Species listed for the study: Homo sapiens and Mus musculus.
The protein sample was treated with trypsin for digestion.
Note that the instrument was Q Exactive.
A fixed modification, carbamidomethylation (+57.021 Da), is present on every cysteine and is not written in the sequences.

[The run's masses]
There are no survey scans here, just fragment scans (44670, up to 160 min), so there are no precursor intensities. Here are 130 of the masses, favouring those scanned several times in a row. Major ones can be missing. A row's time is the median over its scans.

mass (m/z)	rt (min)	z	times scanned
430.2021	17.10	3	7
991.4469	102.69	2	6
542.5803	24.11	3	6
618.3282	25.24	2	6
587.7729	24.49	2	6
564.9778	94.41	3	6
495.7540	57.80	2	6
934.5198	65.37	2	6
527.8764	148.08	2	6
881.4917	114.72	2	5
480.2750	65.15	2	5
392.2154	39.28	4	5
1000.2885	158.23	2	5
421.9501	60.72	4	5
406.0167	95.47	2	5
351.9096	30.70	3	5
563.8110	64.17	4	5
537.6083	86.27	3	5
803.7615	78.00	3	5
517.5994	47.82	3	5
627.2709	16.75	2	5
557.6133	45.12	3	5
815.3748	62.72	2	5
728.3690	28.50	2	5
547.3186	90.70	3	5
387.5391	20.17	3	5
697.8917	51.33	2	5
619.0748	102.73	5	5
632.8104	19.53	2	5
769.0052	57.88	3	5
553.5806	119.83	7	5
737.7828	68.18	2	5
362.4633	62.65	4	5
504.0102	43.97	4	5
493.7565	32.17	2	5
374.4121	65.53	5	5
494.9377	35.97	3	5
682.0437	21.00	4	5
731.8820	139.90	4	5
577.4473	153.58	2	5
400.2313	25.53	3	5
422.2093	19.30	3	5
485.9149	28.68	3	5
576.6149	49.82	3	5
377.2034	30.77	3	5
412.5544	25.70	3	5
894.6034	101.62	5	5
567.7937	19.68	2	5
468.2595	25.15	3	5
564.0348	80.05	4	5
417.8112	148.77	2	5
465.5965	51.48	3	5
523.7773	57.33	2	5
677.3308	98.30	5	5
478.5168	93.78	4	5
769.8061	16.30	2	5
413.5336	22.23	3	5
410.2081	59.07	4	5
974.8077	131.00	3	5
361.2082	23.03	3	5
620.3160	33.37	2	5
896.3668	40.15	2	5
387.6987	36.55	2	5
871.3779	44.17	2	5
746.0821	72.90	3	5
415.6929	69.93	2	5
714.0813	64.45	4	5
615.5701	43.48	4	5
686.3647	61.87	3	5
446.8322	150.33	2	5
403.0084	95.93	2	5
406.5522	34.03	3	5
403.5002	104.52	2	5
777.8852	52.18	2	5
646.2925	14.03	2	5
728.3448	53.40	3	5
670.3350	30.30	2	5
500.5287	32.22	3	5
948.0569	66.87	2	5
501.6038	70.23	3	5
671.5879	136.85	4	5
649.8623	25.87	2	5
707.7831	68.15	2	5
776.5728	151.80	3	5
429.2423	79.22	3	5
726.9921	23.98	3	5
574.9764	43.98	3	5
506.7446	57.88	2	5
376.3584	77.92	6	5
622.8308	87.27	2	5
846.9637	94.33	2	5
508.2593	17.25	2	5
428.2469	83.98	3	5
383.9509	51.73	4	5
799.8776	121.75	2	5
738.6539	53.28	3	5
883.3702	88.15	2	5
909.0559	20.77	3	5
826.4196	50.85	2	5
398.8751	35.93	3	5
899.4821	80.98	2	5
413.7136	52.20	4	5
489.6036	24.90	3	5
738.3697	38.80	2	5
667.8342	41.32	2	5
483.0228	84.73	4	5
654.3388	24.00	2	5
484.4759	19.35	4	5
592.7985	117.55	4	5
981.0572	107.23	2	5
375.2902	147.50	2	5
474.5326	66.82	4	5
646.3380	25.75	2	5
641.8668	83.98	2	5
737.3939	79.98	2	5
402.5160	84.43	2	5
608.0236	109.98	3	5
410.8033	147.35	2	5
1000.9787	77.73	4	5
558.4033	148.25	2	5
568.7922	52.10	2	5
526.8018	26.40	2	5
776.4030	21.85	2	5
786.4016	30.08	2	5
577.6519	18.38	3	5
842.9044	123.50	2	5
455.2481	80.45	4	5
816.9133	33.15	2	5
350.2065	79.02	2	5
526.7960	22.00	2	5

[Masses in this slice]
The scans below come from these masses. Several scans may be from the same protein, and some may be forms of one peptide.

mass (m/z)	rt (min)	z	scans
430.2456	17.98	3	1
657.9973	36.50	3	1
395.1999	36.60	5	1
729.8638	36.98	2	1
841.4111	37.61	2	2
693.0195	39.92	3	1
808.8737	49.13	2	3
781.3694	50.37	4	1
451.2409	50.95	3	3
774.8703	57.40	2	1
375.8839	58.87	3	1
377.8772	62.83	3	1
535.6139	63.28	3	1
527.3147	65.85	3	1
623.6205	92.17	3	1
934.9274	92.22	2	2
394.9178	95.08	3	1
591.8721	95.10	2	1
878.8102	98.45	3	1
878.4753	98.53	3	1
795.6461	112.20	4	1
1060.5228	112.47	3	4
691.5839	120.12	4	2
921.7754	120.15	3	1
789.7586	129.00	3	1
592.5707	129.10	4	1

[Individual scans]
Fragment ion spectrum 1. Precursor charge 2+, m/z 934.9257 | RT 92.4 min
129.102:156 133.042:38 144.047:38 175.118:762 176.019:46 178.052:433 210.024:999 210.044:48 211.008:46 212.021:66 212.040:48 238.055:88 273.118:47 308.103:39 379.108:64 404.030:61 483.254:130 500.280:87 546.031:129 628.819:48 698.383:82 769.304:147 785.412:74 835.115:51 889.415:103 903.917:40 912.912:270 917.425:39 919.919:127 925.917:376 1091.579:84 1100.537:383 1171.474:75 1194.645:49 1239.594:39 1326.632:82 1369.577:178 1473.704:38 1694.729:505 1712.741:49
Possible identities:
1. MSCFSRPSMSPTPLDR: 90%
Protein: Serine/arginine repetitive matrix protein 2 (SRRM2, Q9UQ35)
Fragment assignments:
m/z 133.04: immonium C(cam)
m/z 175.12: y1
m/z 273.12: y2-NH3
m/z 308.10: CF internal
m/z 379.11: b3
m/z 483.25: y4-NH3
m/z 500.28: y4
m/z 628.82: y11(2+)
m/z 698.38: y6
m/z 769.30: b6
m/z 785.41: y7
m/z 925.92: precursor-H2O(2+)
m/z 1100.54: y10
m/z 1171.47: b10
m/z 1239.59: y11-NH3
m/z 1326.63: y12-NH3
m/z 1369.58: b12
m/z 1473.70: y13-NH3
m/z 1694.73: b15

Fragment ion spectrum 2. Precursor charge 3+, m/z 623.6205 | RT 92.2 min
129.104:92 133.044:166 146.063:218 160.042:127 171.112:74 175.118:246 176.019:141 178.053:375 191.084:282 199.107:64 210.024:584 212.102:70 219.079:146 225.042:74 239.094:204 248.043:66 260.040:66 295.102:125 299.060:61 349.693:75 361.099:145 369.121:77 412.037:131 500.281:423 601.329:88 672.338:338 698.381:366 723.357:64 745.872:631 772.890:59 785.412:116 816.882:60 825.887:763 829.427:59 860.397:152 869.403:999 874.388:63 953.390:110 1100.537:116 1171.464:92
The same neutral mass as scan 1, at another charge and at about the same time. Recurring here: scan 1's b10, y1, y4, y6, y7 and y10.
Possible identities:
1. MSCFSRPSMSPTPLDR: 99%
Protein: Serine/arginine repetitive matrix protein 2 (SRRM2, Q9UQ35)
Fragment assignments:
m/z 171.11: PT-CO internal
m/z 175.12: y1
m/z 191.08: a2
m/z 199.11: PT internal
m/z 219.08: b2
m/z 349.69: y6(2+)
m/z 361.10: b3-H2O
m/z 500.28: y4
m/z 601.33: y5
m/z 672.34: y12(2+)
m/z 698.38: y6
m/z 745.87: y13(2+)
m/z 785.41: y7
m/z 816.88: y14-H2O(2+)
m/z 825.89: y14(2+)
m/z 860.40: y15-H2O(2+)
m/z 869.40: y15(2+)
m/z 953.39: b8
m/z 1100.54: y10
m/z 1171.46: b10

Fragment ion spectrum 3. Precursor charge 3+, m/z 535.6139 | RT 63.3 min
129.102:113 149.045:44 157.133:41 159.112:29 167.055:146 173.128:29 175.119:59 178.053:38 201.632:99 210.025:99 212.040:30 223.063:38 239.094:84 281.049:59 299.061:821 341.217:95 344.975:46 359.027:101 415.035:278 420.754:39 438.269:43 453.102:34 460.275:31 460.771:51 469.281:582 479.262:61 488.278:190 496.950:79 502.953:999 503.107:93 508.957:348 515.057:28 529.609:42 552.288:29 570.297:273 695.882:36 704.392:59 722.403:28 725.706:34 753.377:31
Possible identities:
1. VSGRTS[Phospho]PPLLDRAR: 75%
2. VS[Phospho]GRTSPPLLDRAR: 5%
3. VSGRT[Phospho]SPPLLDRAR: 5%
4. another sequence or form: 15%
The doubt is over which residue is modified.
Protein: Serine/arginine repetitive matrix protein 2 (SRRM2, Q9UQ35)
Fragment assignments for the leading candidate:
m/z 159.11: a2
m/z 175.12: y1
m/z 201.63: y3(2+)
m/z 420.75: y7(2+)
m/z 460.28: y8-H2O(2+)
m/z 460.77: y8-NH3(2+)
m/z 469.28: y8(2+)
m/z 502.95: precursor-H3PO4(3+)
m/z 529.61: precursor-H2O(3+)
m/z 570.30: b6-H3PO4
m/z 704.39: y13-H3PO4(2+)
m/z 753.38: y13(2+)

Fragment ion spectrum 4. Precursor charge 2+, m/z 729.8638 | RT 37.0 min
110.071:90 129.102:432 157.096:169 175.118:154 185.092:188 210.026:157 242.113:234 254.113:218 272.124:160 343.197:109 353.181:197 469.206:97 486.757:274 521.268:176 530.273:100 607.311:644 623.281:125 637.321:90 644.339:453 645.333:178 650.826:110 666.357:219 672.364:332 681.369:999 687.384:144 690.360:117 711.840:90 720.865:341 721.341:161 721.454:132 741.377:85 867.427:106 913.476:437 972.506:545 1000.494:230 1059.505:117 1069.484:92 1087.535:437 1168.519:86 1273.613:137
Possible identities:
1. SPSVSSPEPAEKSR via the M+1 peak: 99%
Protein: Serine/arginine repetitive matrix protein 2 (SRRM2, Q9UQ35)
Fragment assignments:
m/z 157.10: a2
m/z 175.12: y1
m/z 185.09: b2
m/z 254.11: b3-H2O
m/z 272.12: b3
m/z 353.18: b4-H2O
m/z 637.32: y12(2+)
m/z 687.38: y6
m/z 720.87: precursor-NH3(2+)
m/z 913.48: y8
m/z 1000.49: y9
m/z 1087.54: y10
m/z 1273.61: y12

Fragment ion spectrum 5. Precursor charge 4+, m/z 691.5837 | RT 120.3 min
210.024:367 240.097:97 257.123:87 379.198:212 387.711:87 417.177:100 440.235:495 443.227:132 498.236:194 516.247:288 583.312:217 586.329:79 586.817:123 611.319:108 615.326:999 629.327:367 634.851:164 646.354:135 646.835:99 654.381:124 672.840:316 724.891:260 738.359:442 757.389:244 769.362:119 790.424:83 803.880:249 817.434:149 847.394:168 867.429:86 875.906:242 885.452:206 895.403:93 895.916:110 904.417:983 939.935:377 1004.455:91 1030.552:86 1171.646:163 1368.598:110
Possible identities:
1. TPMSVLQQAGGSMMDGPGPRIPDHQR: 95%
Protein: Serine/arginine repetitive matrix protein 2 (SRRM2, Q9UQ35)
Fragment assignments:
m/z 257.12: QQ internal
m/z 417.18: b4
m/z 440.24: y3
m/z 498.24: b5-H2O
m/z 516.25: b5
m/z 586.82: y10(2+)
m/z 611.32: b6-H2O
m/z 615.33: y11(2+)
m/z 629.33: b6
m/z 672.84: y12(2+)
m/z 738.36: y13(2+)
m/z 757.39: b7
m/z 803.88: y14(2+)
m/z 847.39: y15(2+)
m/z 867.43: b8-H2O
m/z 875.91: y16(2+)
m/z 885.45: b8
m/z 895.40: y17-H2O(2+)
m/z 904.42: y17(2+)
m/z 939.94: y18(2+)

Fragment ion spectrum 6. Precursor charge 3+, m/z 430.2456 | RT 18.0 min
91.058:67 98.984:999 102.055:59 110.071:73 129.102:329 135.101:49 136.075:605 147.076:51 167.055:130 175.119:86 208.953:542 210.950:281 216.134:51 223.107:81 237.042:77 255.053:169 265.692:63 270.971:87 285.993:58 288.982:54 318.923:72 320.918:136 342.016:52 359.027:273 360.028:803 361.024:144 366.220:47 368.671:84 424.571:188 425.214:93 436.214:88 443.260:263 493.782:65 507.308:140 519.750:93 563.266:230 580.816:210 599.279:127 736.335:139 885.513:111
Possible identities:
1. KSSTPEEVKKR: 90%
Protein: Cofilin-1 (CFL1, P23528)
Fragment assignments:
m/z 102.06: immonium E
m/z 175.12: y1
m/z 216.13: b2
m/z 265.69: y4(2+)
m/z 424.57: precursor-NH3(3+)
m/z 443.26: y7(2+)
m/z 493.78: y8(2+)
m/z 580.82: y10(2+)
m/z 885.51: y7

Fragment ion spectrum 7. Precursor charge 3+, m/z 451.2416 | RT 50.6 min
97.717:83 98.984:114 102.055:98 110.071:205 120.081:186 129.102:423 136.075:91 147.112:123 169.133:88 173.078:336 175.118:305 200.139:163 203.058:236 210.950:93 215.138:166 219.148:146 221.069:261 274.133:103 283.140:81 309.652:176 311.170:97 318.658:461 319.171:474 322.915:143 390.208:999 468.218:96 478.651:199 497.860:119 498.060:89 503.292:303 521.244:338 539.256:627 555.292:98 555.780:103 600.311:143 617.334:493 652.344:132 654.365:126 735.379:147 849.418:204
Possible identities:
1. SAHATAPVNIAGSR: 99%
Protein: Serine/arginine repetitive matrix protein 2 (SRRM2, Q9UQ35)
Fragment assignments:
m/z 110.07: immonium H
m/z 175.12: y1
m/z 309.65: b7-H2O(2+)
m/z 311.17: PVN internal
m/z 318.66: b7(2+)
m/z 319.17: y3
m/z 390.21: y4
m/z 468.22: b5
m/z 503.29: y5
m/z 521.24: b6-H2O
m/z 539.26: b6
m/z 600.31: y6-NH3
m/z 617.33: y6
m/z 735.38: b8
m/z 849.42: b9

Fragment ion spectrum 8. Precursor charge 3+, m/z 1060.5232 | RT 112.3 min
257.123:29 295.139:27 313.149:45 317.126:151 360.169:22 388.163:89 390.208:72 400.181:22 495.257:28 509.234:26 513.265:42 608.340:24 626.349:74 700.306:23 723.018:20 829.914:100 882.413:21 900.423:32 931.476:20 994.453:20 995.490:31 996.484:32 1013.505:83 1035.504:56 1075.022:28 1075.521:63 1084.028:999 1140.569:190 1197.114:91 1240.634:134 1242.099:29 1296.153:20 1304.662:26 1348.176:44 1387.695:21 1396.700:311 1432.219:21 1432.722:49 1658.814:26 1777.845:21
Possible identities:
1. MGQAPSQSLLPPAQDQPRSPVPSAFSDQSR: 90%
Protein: Serine/arginine repetitive matrix protein 2 (SRRM2, Q9UQ35)
Fragment assignments:
m/z 257.12: GQA internal
m/z 295.14: PSQ-H2O internal
m/z 313.15: PSQ internal
m/z 317.13: b3
m/z 360.17: a4
m/z 388.16: b4
m/z 390.21: y3
m/z 400.18: PSQS internal
m/z 509.23: PPAQD internal
m/z 513.27: PSQSL internal
m/z 626.35: PSQSLL internal
m/z 700.31: b7
m/z 829.91: y15(2+)
m/z 882.41: b9-H2O
m/z 900.42: b9
m/z 994.45: y9
m/z 995.49: b19(2+)
m/z 996.48: b10-NH3
m/z 1013.51: b10
m/z 1035.50: y19(2+)
m/z 1075.02: y20-H2O(2+)
m/z 1075.52: y10-H2O
m/z 1084.03: y20(2+)
m/z 1140.57: y21(2+)
m/z 1197.11: y22(2+)
m/z 1240.63: y23(2+)
m/z 1296.15: y24-NH3(2+)
m/z 1304.66: y24(2+)
m/z 1348.18: y25(2+)
m/z 1387.70: y26-H2O(2+)
m/z 1396.70: y26(2+)
m/z 1432.22: y27(2+)
m/z 1432.72: y27(2+) 13C
m/z 1658.81: y15

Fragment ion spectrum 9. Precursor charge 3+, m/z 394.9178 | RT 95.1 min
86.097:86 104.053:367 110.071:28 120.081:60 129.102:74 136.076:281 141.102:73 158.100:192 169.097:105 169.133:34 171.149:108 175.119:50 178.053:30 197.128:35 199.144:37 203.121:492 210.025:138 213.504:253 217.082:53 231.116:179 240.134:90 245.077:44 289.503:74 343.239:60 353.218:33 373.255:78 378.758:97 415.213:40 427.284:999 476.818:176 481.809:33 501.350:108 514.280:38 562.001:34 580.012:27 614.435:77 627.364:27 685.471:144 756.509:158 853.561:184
Possible identities:
1. MVVPAALKVVR: 99%
Protein: Large ribosomal subunit protein uL13 (RPL13A, P40429) (or a close relative)
Fragment assignments:
m/z 86.10: immonium L/I
m/z 104.05: immonium M
m/z 141.10: PA-CO internal
m/z 169.10: PA internal
m/z 169.13: VP-CO internal
m/z 171.15: VV-CO internal
m/z 175.12: y1
m/z 197.13: VP internal
m/z 199.14: VV internal
m/z 203.12: a2
m/z 231.12: b2
m/z 240.13: PAA internal
m/z 343.24: y6(2+)
m/z 353.22: PAAL internal
m/z 373.26: y3
m/z 378.76: y7(2+)
m/z 427.28: y8(2+)
m/z 476.82: y9(2+)
m/z 501.35: y4
m/z 614.44: y5
m/z 685.47: y6
m/z 756.51: y7
m/z 853.56: y8

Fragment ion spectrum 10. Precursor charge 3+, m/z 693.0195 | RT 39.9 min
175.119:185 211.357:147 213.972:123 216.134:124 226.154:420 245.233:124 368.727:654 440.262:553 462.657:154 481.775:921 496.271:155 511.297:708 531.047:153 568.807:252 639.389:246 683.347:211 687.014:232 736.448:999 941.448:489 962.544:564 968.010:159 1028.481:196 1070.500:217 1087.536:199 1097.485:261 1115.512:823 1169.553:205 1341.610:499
Possible identities:
1. AAPRAQSGSDSSPEPKAPAPR: 90%
Protein: Serine/arginine repetitive matrix protein 2 (SRRM2, Q9UQ35)
Fragment assignments:
m/z 175.12: y1
m/z 226.15: PK internal
m/z 368.73: y7(2+)
m/z 440.26: y4
m/z 481.78: y9(2+)
m/z 511.30: y5
m/z 568.81: y11(2+)
m/z 639.39: y6
m/z 687.01: precursor-H2O(3+)
m/z 736.45: y7
m/z 941.45: b10
m/z 962.54: y9
m/z 1028.48: b11
m/z 1115.51: b12
m/z 1341.61: b14

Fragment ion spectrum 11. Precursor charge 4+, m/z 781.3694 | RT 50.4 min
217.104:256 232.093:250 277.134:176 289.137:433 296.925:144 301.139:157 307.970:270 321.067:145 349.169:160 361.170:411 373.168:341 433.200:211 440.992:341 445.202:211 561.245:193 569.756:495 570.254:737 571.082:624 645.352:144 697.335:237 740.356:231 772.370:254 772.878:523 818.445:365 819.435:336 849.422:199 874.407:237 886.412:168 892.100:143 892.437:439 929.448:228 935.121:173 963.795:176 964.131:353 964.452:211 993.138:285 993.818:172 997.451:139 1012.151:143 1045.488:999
Possible identities:
1. SGSSQELDVKPSASPQERSESDSSPDSKAK via the M+2 peak: 55%
2. another sequence or form: 45%
Protein: Serine/arginine repetitive matrix protein 2 (SRRM2, Q9UQ35), if the peptide is right
Fragment assignments:
m/z 232.09: b3
m/z 645.35: y6
m/z 697.34: y13(2+)
m/z 874.41: y16(2+)
m/z 892.10: y25(3+)
m/z 892.44: y25(3+) 13C
m/z 963.80: y27(3+)
m/z 964.13: y27(3+) 13C
m/z 1045.49: y20(2+)

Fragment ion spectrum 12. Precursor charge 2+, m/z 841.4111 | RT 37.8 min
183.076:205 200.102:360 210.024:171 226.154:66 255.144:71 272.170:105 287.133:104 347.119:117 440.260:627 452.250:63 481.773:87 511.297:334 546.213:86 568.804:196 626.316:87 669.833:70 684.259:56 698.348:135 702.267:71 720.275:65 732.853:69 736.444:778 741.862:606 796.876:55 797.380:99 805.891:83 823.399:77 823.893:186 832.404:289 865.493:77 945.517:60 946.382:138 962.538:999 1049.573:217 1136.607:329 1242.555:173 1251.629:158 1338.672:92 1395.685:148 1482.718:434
Compared with scan 10, the neutral mass is about 395.23 Da lighter. Recurring here: scan 10's y4, y5, y7, y9, y9(2+) and y11(2+). Moved by the same mass: that scan's b10 to 546.21 (b6 here), b12 to 720.28 (b8 here), b14 to 946.38 (b10 here).
Possible identities:
1. AQSGSDSSPEPKAPAPR: 99%
Protein: Serine/arginine repetitive matrix protein 2 (SRRM2, Q9UQ35)
Fragment assignments:
m/z 183.08: b2-NH3
m/z 200.10: b2
m/z 226.15: PK internal
m/z 255.14: y2-NH3
m/z 272.17: y2
m/z 287.13: b3
m/z 347.12: SGSD internal
m/z 440.26: y4
m/z 452.25: PEPK internal
m/z 481.77: y9(2+)
m/z 511.30: y5
m/z 546.21: b6
m/z 568.80: y11(2+)
m/z 626.32: y12(2+)
m/z 669.83: y13(2+)
m/z 698.35: y14(2+)
m/z 702.27: b8-H2O
m/z 720.28: b8
m/z 732.85: y15-H2O(2+)
m/z 736.44: y7
m/z 741.86: y15(2+)
m/z 796.88: y16-H2O(2+)
m/z 797.38: y16-NH3(2+)
m/z 805.89: y16(2+)
m/z 832.40: precursor-H2O(2+)
m/z 865.49: y8
m/z 945.52: y9-NH3
m/z 946.38: b10
m/z 962.54: y9
m/z 1049.57: y10
m/z 1136.61: y11
m/z 1242.56: b13
m/z 1251.63: y12
m/z 1338.67: y13
m/z 1395.69: y14
m/z 1482.72: y15

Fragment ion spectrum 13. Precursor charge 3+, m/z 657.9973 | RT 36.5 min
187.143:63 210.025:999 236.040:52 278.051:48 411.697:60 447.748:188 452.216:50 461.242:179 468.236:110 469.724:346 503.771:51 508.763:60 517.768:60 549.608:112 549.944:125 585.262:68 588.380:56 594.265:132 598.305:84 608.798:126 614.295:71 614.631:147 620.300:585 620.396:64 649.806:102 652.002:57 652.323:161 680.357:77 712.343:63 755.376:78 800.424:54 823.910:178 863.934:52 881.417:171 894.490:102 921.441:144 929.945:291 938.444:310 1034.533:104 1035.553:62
Possible identities:
1. IPDHQRTSVPENHAQSR: 99%
Protein: Serine/arginine repetitive matrix protein 2 (SRRM2, Q9UQ35)
Fragment assignments:
m/z 461.24: y4
m/z 468.24: b8(2+)
m/z 469.72: y8(2+)
m/z 508.76: b9-H2O(2+)
m/z 517.77: b9(2+)
m/z 549.61: y14(3+)
m/z 549.94: y14(3+) 13C
m/z 598.31: y5
m/z 620.30: y16(3+)
m/z 652.32: precursor-NH3(3+)
m/z 712.34: y6
m/z 755.38: y13(2+)
m/z 823.91: y14(2+)
m/z 881.42: y15(2+)
m/z 921.44: y16-NH3(2+)
m/z 929.95: y16(2+)
m/z 938.44: y8
m/z 1034.53: b9

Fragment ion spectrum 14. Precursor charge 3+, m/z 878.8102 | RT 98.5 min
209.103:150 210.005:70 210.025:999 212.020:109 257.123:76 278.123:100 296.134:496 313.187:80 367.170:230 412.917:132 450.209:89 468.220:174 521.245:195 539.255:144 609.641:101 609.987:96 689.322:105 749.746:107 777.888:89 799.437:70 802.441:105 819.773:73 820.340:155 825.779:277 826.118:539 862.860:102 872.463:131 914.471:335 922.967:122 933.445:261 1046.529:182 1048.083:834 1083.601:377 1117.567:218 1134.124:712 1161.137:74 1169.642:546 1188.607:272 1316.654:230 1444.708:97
Possible identities:
1. SAHATAPVNIAGSRTAAALAPASLTSAR via the M+1 peak: 60%
2. another sequence or form: 40%
Protein: Serine/arginine repetitive matrix protein 2 (SRRM2, Q9UQ35), if the peptide is right
Fragment assignments:
m/z 209.10: AH internal
m/z 278.12: b3-H2O
m/z 296.13: b3
m/z 367.17: b4
m/z 450.21: b5-H2O
m/z 468.22: b5
m/z 521.25: b6-H2O
m/z 539.26: b6
m/z 802.44: y8
m/z 825.78: y26(3+)
m/z 826.12: y26(3+) 13C
m/z 872.46: precursor-H2O(3+)
m/z 1048.08: y22(2+)
m/z 1083.60: y23(2+)
m/z 1134.12: y24(2+)
m/z 1161.14: y25-NH3(2+)
m/z 1169.64: y25(2+)
m/z 1316.65: b14-NH3

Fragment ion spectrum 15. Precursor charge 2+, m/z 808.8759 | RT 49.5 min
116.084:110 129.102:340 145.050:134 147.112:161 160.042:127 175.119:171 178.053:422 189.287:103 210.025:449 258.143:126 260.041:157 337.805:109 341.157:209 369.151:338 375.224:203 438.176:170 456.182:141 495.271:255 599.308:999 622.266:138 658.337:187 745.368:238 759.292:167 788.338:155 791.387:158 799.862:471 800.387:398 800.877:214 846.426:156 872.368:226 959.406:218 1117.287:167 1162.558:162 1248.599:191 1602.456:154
Possible identities:
1. SSGHSSSELSPDAVEK: 90%
Protein: Serine/arginine repetitive matrix protein 2 (SRRM2, Q9UQ35)
Fragment assignments:
m/z 129.10: y1-H2O
m/z 147.11: y1
m/z 258.14: y2-H2O
m/z 341.16: a4
m/z 369.15: b4
m/z 375.22: y3
m/z 438.18: b5-H2O
m/z 456.18: b5
m/z 658.34: y6
m/z 745.37: y7
m/z 759.29: b8
m/z 799.86: precursor-H2O(2+)
m/z 872.37: b9
m/z 959.41: b10
m/z 1248.60: y12

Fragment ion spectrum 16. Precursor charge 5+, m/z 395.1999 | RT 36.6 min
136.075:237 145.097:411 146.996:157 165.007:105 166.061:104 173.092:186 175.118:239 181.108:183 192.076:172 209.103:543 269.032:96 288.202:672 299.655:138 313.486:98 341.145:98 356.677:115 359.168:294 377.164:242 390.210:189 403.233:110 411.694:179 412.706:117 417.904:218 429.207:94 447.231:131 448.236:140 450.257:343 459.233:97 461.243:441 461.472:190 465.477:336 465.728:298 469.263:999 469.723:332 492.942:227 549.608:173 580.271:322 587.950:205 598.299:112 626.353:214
The same neutral mass as scan 13, at another charge and at about the same time. Shared peaks include that scan's y4, y5, y8(2+) and y14(3+).
Possible identities:
1. IPDHQRTSVPENHAQSR: 99%
Protein: Serine/arginine repetitive matrix protein 2 (SRRM2, Q9UQ35)
Fragment assignments:
m/z 175.12: y1
m/z 299.66: y5(2+)
m/z 313.49: y8(3+)
m/z 341.15: PEN internal
m/z 356.68: y6(2+)
m/z 390.21: y3
m/z 459.23: b8-H2O(2+)
m/z 461.24: y4
m/z 469.72: y8(2+)
m/z 549.61: y14(3+)
m/z 587.95: y15(3+)
m/z 598.30: y5

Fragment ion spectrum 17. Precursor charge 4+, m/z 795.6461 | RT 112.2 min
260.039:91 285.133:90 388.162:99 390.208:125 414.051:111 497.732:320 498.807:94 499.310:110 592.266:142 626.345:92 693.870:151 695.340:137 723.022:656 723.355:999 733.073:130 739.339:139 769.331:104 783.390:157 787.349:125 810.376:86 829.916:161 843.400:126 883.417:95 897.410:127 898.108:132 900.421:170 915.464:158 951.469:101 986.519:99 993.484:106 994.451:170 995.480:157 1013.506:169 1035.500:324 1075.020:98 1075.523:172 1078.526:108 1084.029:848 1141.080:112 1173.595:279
Same neutral mass as scan 8, in a different charge state and at about the same time. Recurring here: that scan's b9, b10, b19(2+), y3, y9, y15(2+), y19(2+) and y20(2+).
Possible identities:
1. MGQAPSQSLLPPAQDQPRSPVPSAFSDQSR: 90%
Protein: Serine/arginine repetitive matrix protein 2 (SRRM2, Q9UQ35)
Fragment assignments:
m/z 388.16: b4
m/z 390.21: y3
m/z 497.73: y9(2+)
m/z 592.27: y5
m/z 626.35: PSQSLL internal
m/z 723.02: y20(3+)
m/z 723.36: y20(3+) 13C
m/z 739.34: y6
m/z 769.33: b8-H2O
m/z 787.35: b8
m/z 810.38: y7
m/z 829.92: y15(2+)
m/z 897.41: y8
m/z 900.42: b9
m/z 951.47: y17(2+)
m/z 994.45: y9
m/z 995.48: b19(2+)
m/z 1013.51: b10
m/z 1035.50: y19(2+)
m/z 1075.02: y20-H2O(2+)
m/z 1075.52: y10-H2O
m/z 1084.03: y20(2+)

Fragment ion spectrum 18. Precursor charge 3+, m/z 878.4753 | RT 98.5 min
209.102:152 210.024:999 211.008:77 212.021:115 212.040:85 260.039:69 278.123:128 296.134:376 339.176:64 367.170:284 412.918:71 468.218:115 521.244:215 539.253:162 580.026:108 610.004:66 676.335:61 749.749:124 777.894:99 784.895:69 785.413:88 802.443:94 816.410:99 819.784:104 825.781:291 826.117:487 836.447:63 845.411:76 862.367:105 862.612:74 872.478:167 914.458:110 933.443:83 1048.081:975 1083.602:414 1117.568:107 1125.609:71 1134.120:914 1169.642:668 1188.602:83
Possible identities:
1. SAHATAPVNIAGSRTAAALAPASLTSAR: 60%
2. another sequence or form: 40%
Protein: Serine/arginine repetitive matrix protein 2 (SRRM2, Q9UQ35), if the peptide is right
Fragment assignments:
m/z 209.10: AH internal
m/z 278.12: b3-H2O
m/z 296.13: b3
m/z 339.18: a4
m/z 367.17: b4
m/z 468.22: b5
m/z 521.24: b6-H2O
m/z 539.25: b6
m/z 785.41: y8-NH3
m/z 802.44: y8
m/z 825.78: y26(3+)
m/z 826.12: y26(3+) 13C
m/z 836.45: y18(2+)
m/z 872.48: precursor-H2O(3+)
m/z 1048.08: y22(2+)
m/z 1083.60: y23(2+)
m/z 1125.61: y24-NH3(2+)
m/z 1134.12: y24(2+)
m/z 1169.64: y25(2+)

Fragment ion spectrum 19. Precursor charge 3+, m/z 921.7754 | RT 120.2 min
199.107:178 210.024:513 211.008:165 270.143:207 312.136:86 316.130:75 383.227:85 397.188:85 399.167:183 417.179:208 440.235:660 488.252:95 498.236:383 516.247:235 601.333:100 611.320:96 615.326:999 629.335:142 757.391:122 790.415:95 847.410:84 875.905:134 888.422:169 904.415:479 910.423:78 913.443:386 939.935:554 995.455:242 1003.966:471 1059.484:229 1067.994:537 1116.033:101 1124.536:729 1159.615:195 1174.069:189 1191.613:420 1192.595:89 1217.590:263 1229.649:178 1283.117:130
The same neutral mass as scan 5, in a different charge state and at about the same time. Recurring here: scan 5's b5, b6, b7, y3, y11(2+), y16(2+), y17(2+) and y18(2+).
Possible identities:
1. TPMSVLQQAGGSMMDGPGPRIPDHQR: 90%
Protein: Serine/arginine repetitive matrix protein 2 (SRRM2, Q9UQ35)
Fragment assignments:
m/z 199.11: b2
m/z 312.14: b3-H2O
m/z 316.13: PMS internal
m/z 399.17: b4-H2O
m/z 417.18: b4
m/z 440.24: y3
m/z 488.25: a5
m/z 498.24: b5-H2O
m/z 516.25: b5
m/z 601.33: a6
m/z 611.32: b6-H2O
m/z 615.33: y11(2+)
m/z 629.34: b6
m/z 757.39: b7
m/z 875.91: y16(2+)
m/z 904.42: y17(2+)
m/z 939.94: y18(2+)
m/z 995.46: y19-NH3(2+)
m/z 1003.97: y19(2+)
m/z 1059.48: y20-NH3(2+)
m/z 1067.99: y20(2+)
m/z 1116.03: y21-NH3(2+)
m/z 1124.54: y21(2+)
m/z 1174.07: y22(2+)
m/z 1217.59: y23(2+)
m/z 1229.65: y11
m/z 1283.12: y24(2+)

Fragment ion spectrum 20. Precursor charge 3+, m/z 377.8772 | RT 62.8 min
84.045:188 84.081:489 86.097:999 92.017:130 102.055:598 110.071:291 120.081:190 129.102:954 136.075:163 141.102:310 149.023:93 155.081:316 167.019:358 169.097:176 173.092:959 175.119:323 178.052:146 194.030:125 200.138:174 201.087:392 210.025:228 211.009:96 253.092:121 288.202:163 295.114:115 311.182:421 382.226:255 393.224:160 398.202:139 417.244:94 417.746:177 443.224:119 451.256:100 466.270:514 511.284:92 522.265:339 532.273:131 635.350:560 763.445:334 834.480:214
Possible identities:
1. AEPAKIEAFR: 99%
Protein: Phosphoglycerate kinase 1 (PGK1, P00558)
Fragment assignments:
m/z 84.05: immonium E-H2O
m/z 84.08: immonium K-NH3
m/z 86.10: immonium L/I
m/z 102.06: immonium E
m/z 120.08: immonium F
m/z 141.10: PA-CO internal
m/z 169.10: PA internal
m/z 173.09: a2
m/z 175.12: y1
m/z 200.14: AK internal
m/z 201.09: b2
m/z 311.18: y8(3+)
m/z 382.23: y6(2+)
m/z 393.22: y3
m/z 417.75: y7(2+)
m/z 466.27: y8(2+)
m/z 522.27: y4
m/z 635.35: y5
m/z 763.45: y6
m/z 834.48: y7

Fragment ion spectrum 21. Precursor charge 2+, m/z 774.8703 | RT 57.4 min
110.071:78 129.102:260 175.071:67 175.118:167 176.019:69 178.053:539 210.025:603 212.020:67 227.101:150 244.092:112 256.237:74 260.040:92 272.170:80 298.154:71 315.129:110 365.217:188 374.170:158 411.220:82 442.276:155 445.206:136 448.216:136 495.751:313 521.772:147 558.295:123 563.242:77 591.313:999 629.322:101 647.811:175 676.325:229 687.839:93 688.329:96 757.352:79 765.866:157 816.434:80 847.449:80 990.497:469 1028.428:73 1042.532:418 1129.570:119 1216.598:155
Possible identities:
1. SSSASSPEMKDGLPR: 99%
Protein: Serine/arginine repetitive matrix protein 2 (SRRM2, Q9UQ35)
Fragment assignments:
m/z 175.07: b2
m/z 175.12: y1
m/z 244.09: b3-H2O
m/z 272.17: y2
m/z 315.13: b4-H2O
m/z 442.28: y4
m/z 521.77: y9(2+)
m/z 687.84: y13(2+)
m/z 765.87: precursor-H2O(2+)
m/z 816.43: y7
m/z 1042.53: y9
m/z 1129.57: y10
m/z 1216.60: y11

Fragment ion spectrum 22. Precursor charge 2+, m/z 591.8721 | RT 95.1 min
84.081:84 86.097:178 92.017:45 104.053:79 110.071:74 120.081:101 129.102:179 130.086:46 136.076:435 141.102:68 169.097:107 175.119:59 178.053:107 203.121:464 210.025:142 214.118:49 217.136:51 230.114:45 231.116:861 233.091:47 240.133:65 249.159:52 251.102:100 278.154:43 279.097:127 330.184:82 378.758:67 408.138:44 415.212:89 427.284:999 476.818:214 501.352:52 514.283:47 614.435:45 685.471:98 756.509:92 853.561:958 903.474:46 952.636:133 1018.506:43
Same neutral mass as scan 9, in a different charge state and at about the same time. Shared peaks include scan 9's y4, y5, y6, y7, y7(2+), y8, y8(2+) and y9(2+).
Possible identities:
1. MVVPAALKVVR: 99%
Protein: Large ribosomal subunit protein uL13 (RPL13A, P40429) (or a close relative)
Fragment assignments:
m/z 84.08: immonium K-NH3
m/z 86.10: immonium L/I
m/z 104.05: immonium M
m/z 141.10: PA-CO internal
m/z 169.10: PA internal
m/z 175.12: y1
m/z 203.12: a2
m/z 231.12: b2
m/z 240.13: PAA internal
m/z 330.18: b3
m/z 378.76: y7(2+)
m/z 427.28: y8(2+)
m/z 476.82: y9(2+)
m/z 501.35: y4
m/z 614.44: y5
m/z 685.47: y6
m/z 756.51: y7
m/z 853.56: y8
m/z 952.64: y9

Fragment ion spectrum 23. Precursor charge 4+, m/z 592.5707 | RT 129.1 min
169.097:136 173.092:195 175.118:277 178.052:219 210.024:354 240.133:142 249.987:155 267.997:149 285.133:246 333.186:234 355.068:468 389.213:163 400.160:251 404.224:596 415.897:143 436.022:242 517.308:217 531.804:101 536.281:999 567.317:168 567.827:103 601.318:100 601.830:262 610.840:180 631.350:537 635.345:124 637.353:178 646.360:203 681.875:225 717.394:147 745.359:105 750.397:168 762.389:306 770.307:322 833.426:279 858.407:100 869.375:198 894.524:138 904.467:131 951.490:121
Possible identities:
1. TAPAANLASRIPAASAAAMNLASAR: 90%
Protein: Serine/arginine repetitive matrix protein 2 (SRRM2, Q9UQ35)
Fragment assignments:
m/z 173.09: b2
m/z 175.12: y1
m/z 240.13: APA internal
m/z 333.19: y3
m/z 404.22: y4
m/z 517.31: y5
m/z 631.35: y6
m/z 745.36: y7-NH3
m/z 762.39: y7
m/z 833.43: y8
m/z 904.47: y9
Likely co-fragmented peptide: FHDPDSAVVAQHLTNTVFVDR, 4+, precursor 592.80. Ions: b2 285.13, y3 389.21, b3 400.16, y4 536.28, y5 635.35, b7 770.31, b8 869.38, y8 951.49

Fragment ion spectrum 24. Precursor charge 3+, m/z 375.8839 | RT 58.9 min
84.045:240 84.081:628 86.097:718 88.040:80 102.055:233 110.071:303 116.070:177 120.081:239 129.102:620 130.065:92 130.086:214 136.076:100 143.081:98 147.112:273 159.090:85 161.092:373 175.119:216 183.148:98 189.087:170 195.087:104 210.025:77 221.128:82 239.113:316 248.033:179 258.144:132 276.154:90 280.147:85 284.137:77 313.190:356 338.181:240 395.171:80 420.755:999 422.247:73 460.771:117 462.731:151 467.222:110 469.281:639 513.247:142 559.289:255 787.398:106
Possible identities:
1. TSPPLLDRAR: 90%
Protein: Serine/arginine repetitive matrix protein 2 (SRRM2, Q9UQ35)
Fragment assignments:
m/z 86.10: immonium L/I
m/z 88.04: immonium D
m/z 161.09: a2
m/z 175.12: y1
m/z 189.09: b2
m/z 258.14: a3
m/z 313.19: y8(3+)
m/z 420.76: y7(2+)
m/z 460.77: y8-NH3(2+)
m/z 469.28: y8(2+)

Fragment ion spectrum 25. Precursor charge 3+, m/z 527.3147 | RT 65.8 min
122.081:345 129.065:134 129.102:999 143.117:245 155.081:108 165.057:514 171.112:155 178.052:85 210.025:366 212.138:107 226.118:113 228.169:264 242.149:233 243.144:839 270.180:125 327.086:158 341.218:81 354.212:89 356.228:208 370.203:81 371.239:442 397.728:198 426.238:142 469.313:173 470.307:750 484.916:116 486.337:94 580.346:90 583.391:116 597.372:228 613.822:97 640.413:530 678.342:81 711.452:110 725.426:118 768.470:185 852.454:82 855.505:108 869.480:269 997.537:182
Possible identities:
1. QPVLVTQ[Deamidated]SAAIVPVR via the M+1 peak: 50%
2. QPVLVTQSAAIVPVR via the M+2 peak: 10%
3. another sequence or form: 40%
Either deamidation, or the instrument picked a heavier isotope.
Protein: Large ribosomal subunit protein mL45 (MRPL45, Q9BRJ2), if the peptide is right
Fragment assignments for the leading candidate:
m/z 226.12: b2
m/z 354.21: y3-NH3
m/z 371.24: y3
m/z 470.31: y4
m/z 583.39: y5

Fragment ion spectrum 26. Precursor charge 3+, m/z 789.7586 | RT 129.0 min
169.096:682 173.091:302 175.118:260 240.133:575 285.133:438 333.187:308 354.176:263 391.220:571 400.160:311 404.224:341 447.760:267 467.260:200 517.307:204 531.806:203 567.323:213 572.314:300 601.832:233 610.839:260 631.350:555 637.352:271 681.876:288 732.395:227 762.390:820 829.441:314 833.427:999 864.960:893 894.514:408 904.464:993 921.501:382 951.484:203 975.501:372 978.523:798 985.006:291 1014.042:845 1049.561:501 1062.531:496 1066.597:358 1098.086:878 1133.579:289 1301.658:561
The same neutral mass as scan 23, at another charge and at about the same time. Shared peaks include scan 23's y1, y3, y4, y5, y6, y7, y8 and y9.
Possible identities:
1. TAPAANLASRIPAASAAAMNLASAR: 99%
Protein: Serine/arginine repetitive matrix protein 2 (SRRM2, Q9UQ35)
Fragment assignments:
m/z 169.10: AP internal
m/z 173.09: b2
m/z 175.12: y1
m/z 240.13: APA internal
m/z 333.19: y3
m/z 354.18: PAAN internal
m/z 404.22: y4
m/z 467.26: PAANL internal
m/z 517.31: y5
m/z 631.35: y6
m/z 732.40: b16(2+)
m/z 762.39: y7
m/z 829.44: y17(2+)
m/z 833.43: y8
m/z 864.96: y18(2+)
m/z 904.46: y9
m/z 921.50: y19(2+)
m/z 975.50: y10
m/z 978.52: y20(2+)
m/z 1014.04: y21(2+)
m/z 1049.56: y22(2+)
m/z 1062.53: y11
m/z 1066.60: b11
m/z 1098.09: y23(2+)
m/z 1133.58: y12
m/z 1301.66: y14

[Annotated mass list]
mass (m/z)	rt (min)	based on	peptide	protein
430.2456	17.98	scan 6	KSSTPEEVKKR	CFL1
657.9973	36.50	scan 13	IPDHQRTSVPENHAQSR	SRRM2
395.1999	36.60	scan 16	IPDHQRTSVPENHAQSR	SRRM2
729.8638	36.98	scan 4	SPSVSSPEPAEKSR via the M+1 peak	SRRM2
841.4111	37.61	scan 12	AQSGSDSSPEPKAPAPR	SRRM2
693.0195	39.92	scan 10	AAPRAQSGSDSSPEPKAPAPR	SRRM2
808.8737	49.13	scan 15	SSGHSSSELSPDAVEK	SRRM2
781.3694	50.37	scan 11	SGSSQELDVKPSASPQERSESDSSPDSKAK via the M+2 peak (uncertain)	SRRM2, if the peptide is right
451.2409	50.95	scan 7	SAHATAPVNIAGSR	SRRM2
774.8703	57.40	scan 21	SSSASSPEMKDGLPR	SRRM2
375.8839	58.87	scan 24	TSPPLLDRAR	SRRM2
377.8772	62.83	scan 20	AEPAKIEAFR	PGK1
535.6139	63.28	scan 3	VSGRTS[Phospho]PPLLDRAR (site uncertain)	SRRM2
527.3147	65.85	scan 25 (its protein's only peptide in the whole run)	QPVLVTQ[Deamidated]SAAIVPVR via the M+1 peak (uncertain)	MRPL45, if the peptide is right (rests on one peptide)
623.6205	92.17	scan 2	MSCFSRPSMSPTPLDR	SRRM2
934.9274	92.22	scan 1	MSCFSRPSMSPTPLDR	SRRM2
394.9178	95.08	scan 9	MVVPAALKVVR	RPL13A (or a close relative)
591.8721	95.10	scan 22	MVVPAALKVVR	RPL13A (or a close relative)
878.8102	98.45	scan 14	SAHATAPVNIAGSRTAAALAPASLTSAR via the M+1 peak (uncertain)	SRRM2, if the peptide is right
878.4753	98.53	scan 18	SAHATAPVNIAGSRTAAALAPASLTSAR (uncertain)	SRRM2, if the peptide is right
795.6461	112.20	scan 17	MGQAPSQSLLPPAQDQPRSPVPSAFSDQSR	SRRM2
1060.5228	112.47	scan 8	MGQAPSQSLLPPAQDQPRSPVPSAFSDQSR	SRRM2
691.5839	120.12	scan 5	TPMSVLQQAGGSMMDGPGPRIPDHQR	SRRM2
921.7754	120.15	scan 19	TPMSVLQQAGGSMMDGPGPRIPDHQR	SRRM2
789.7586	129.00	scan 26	TAPAANLASRIPAASAAAMNLASAR	SRRM2
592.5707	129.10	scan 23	TAPAANLASRIPAASAAAMNLASAR	SRRM2

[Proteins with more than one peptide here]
- Scans 1, 2, 3, 4, 5, 7, 8, 10, 12, 13, 15, 16, 17, 19, 21, 23, 24 and 26: 13 peptides of Serine/arginine repetitive matrix protein 2 (SRRM2, Q9UQ35). These scans cover residues 1378-1393, 1419-1433, 1610-1630, 1727-1740, 2114-2129, 2144-2180, 2222-2246, 2343-2356, 2393-2406 and 2431-2460 of its 2752 residues. Scans 11, 14 and 18 may belong here too.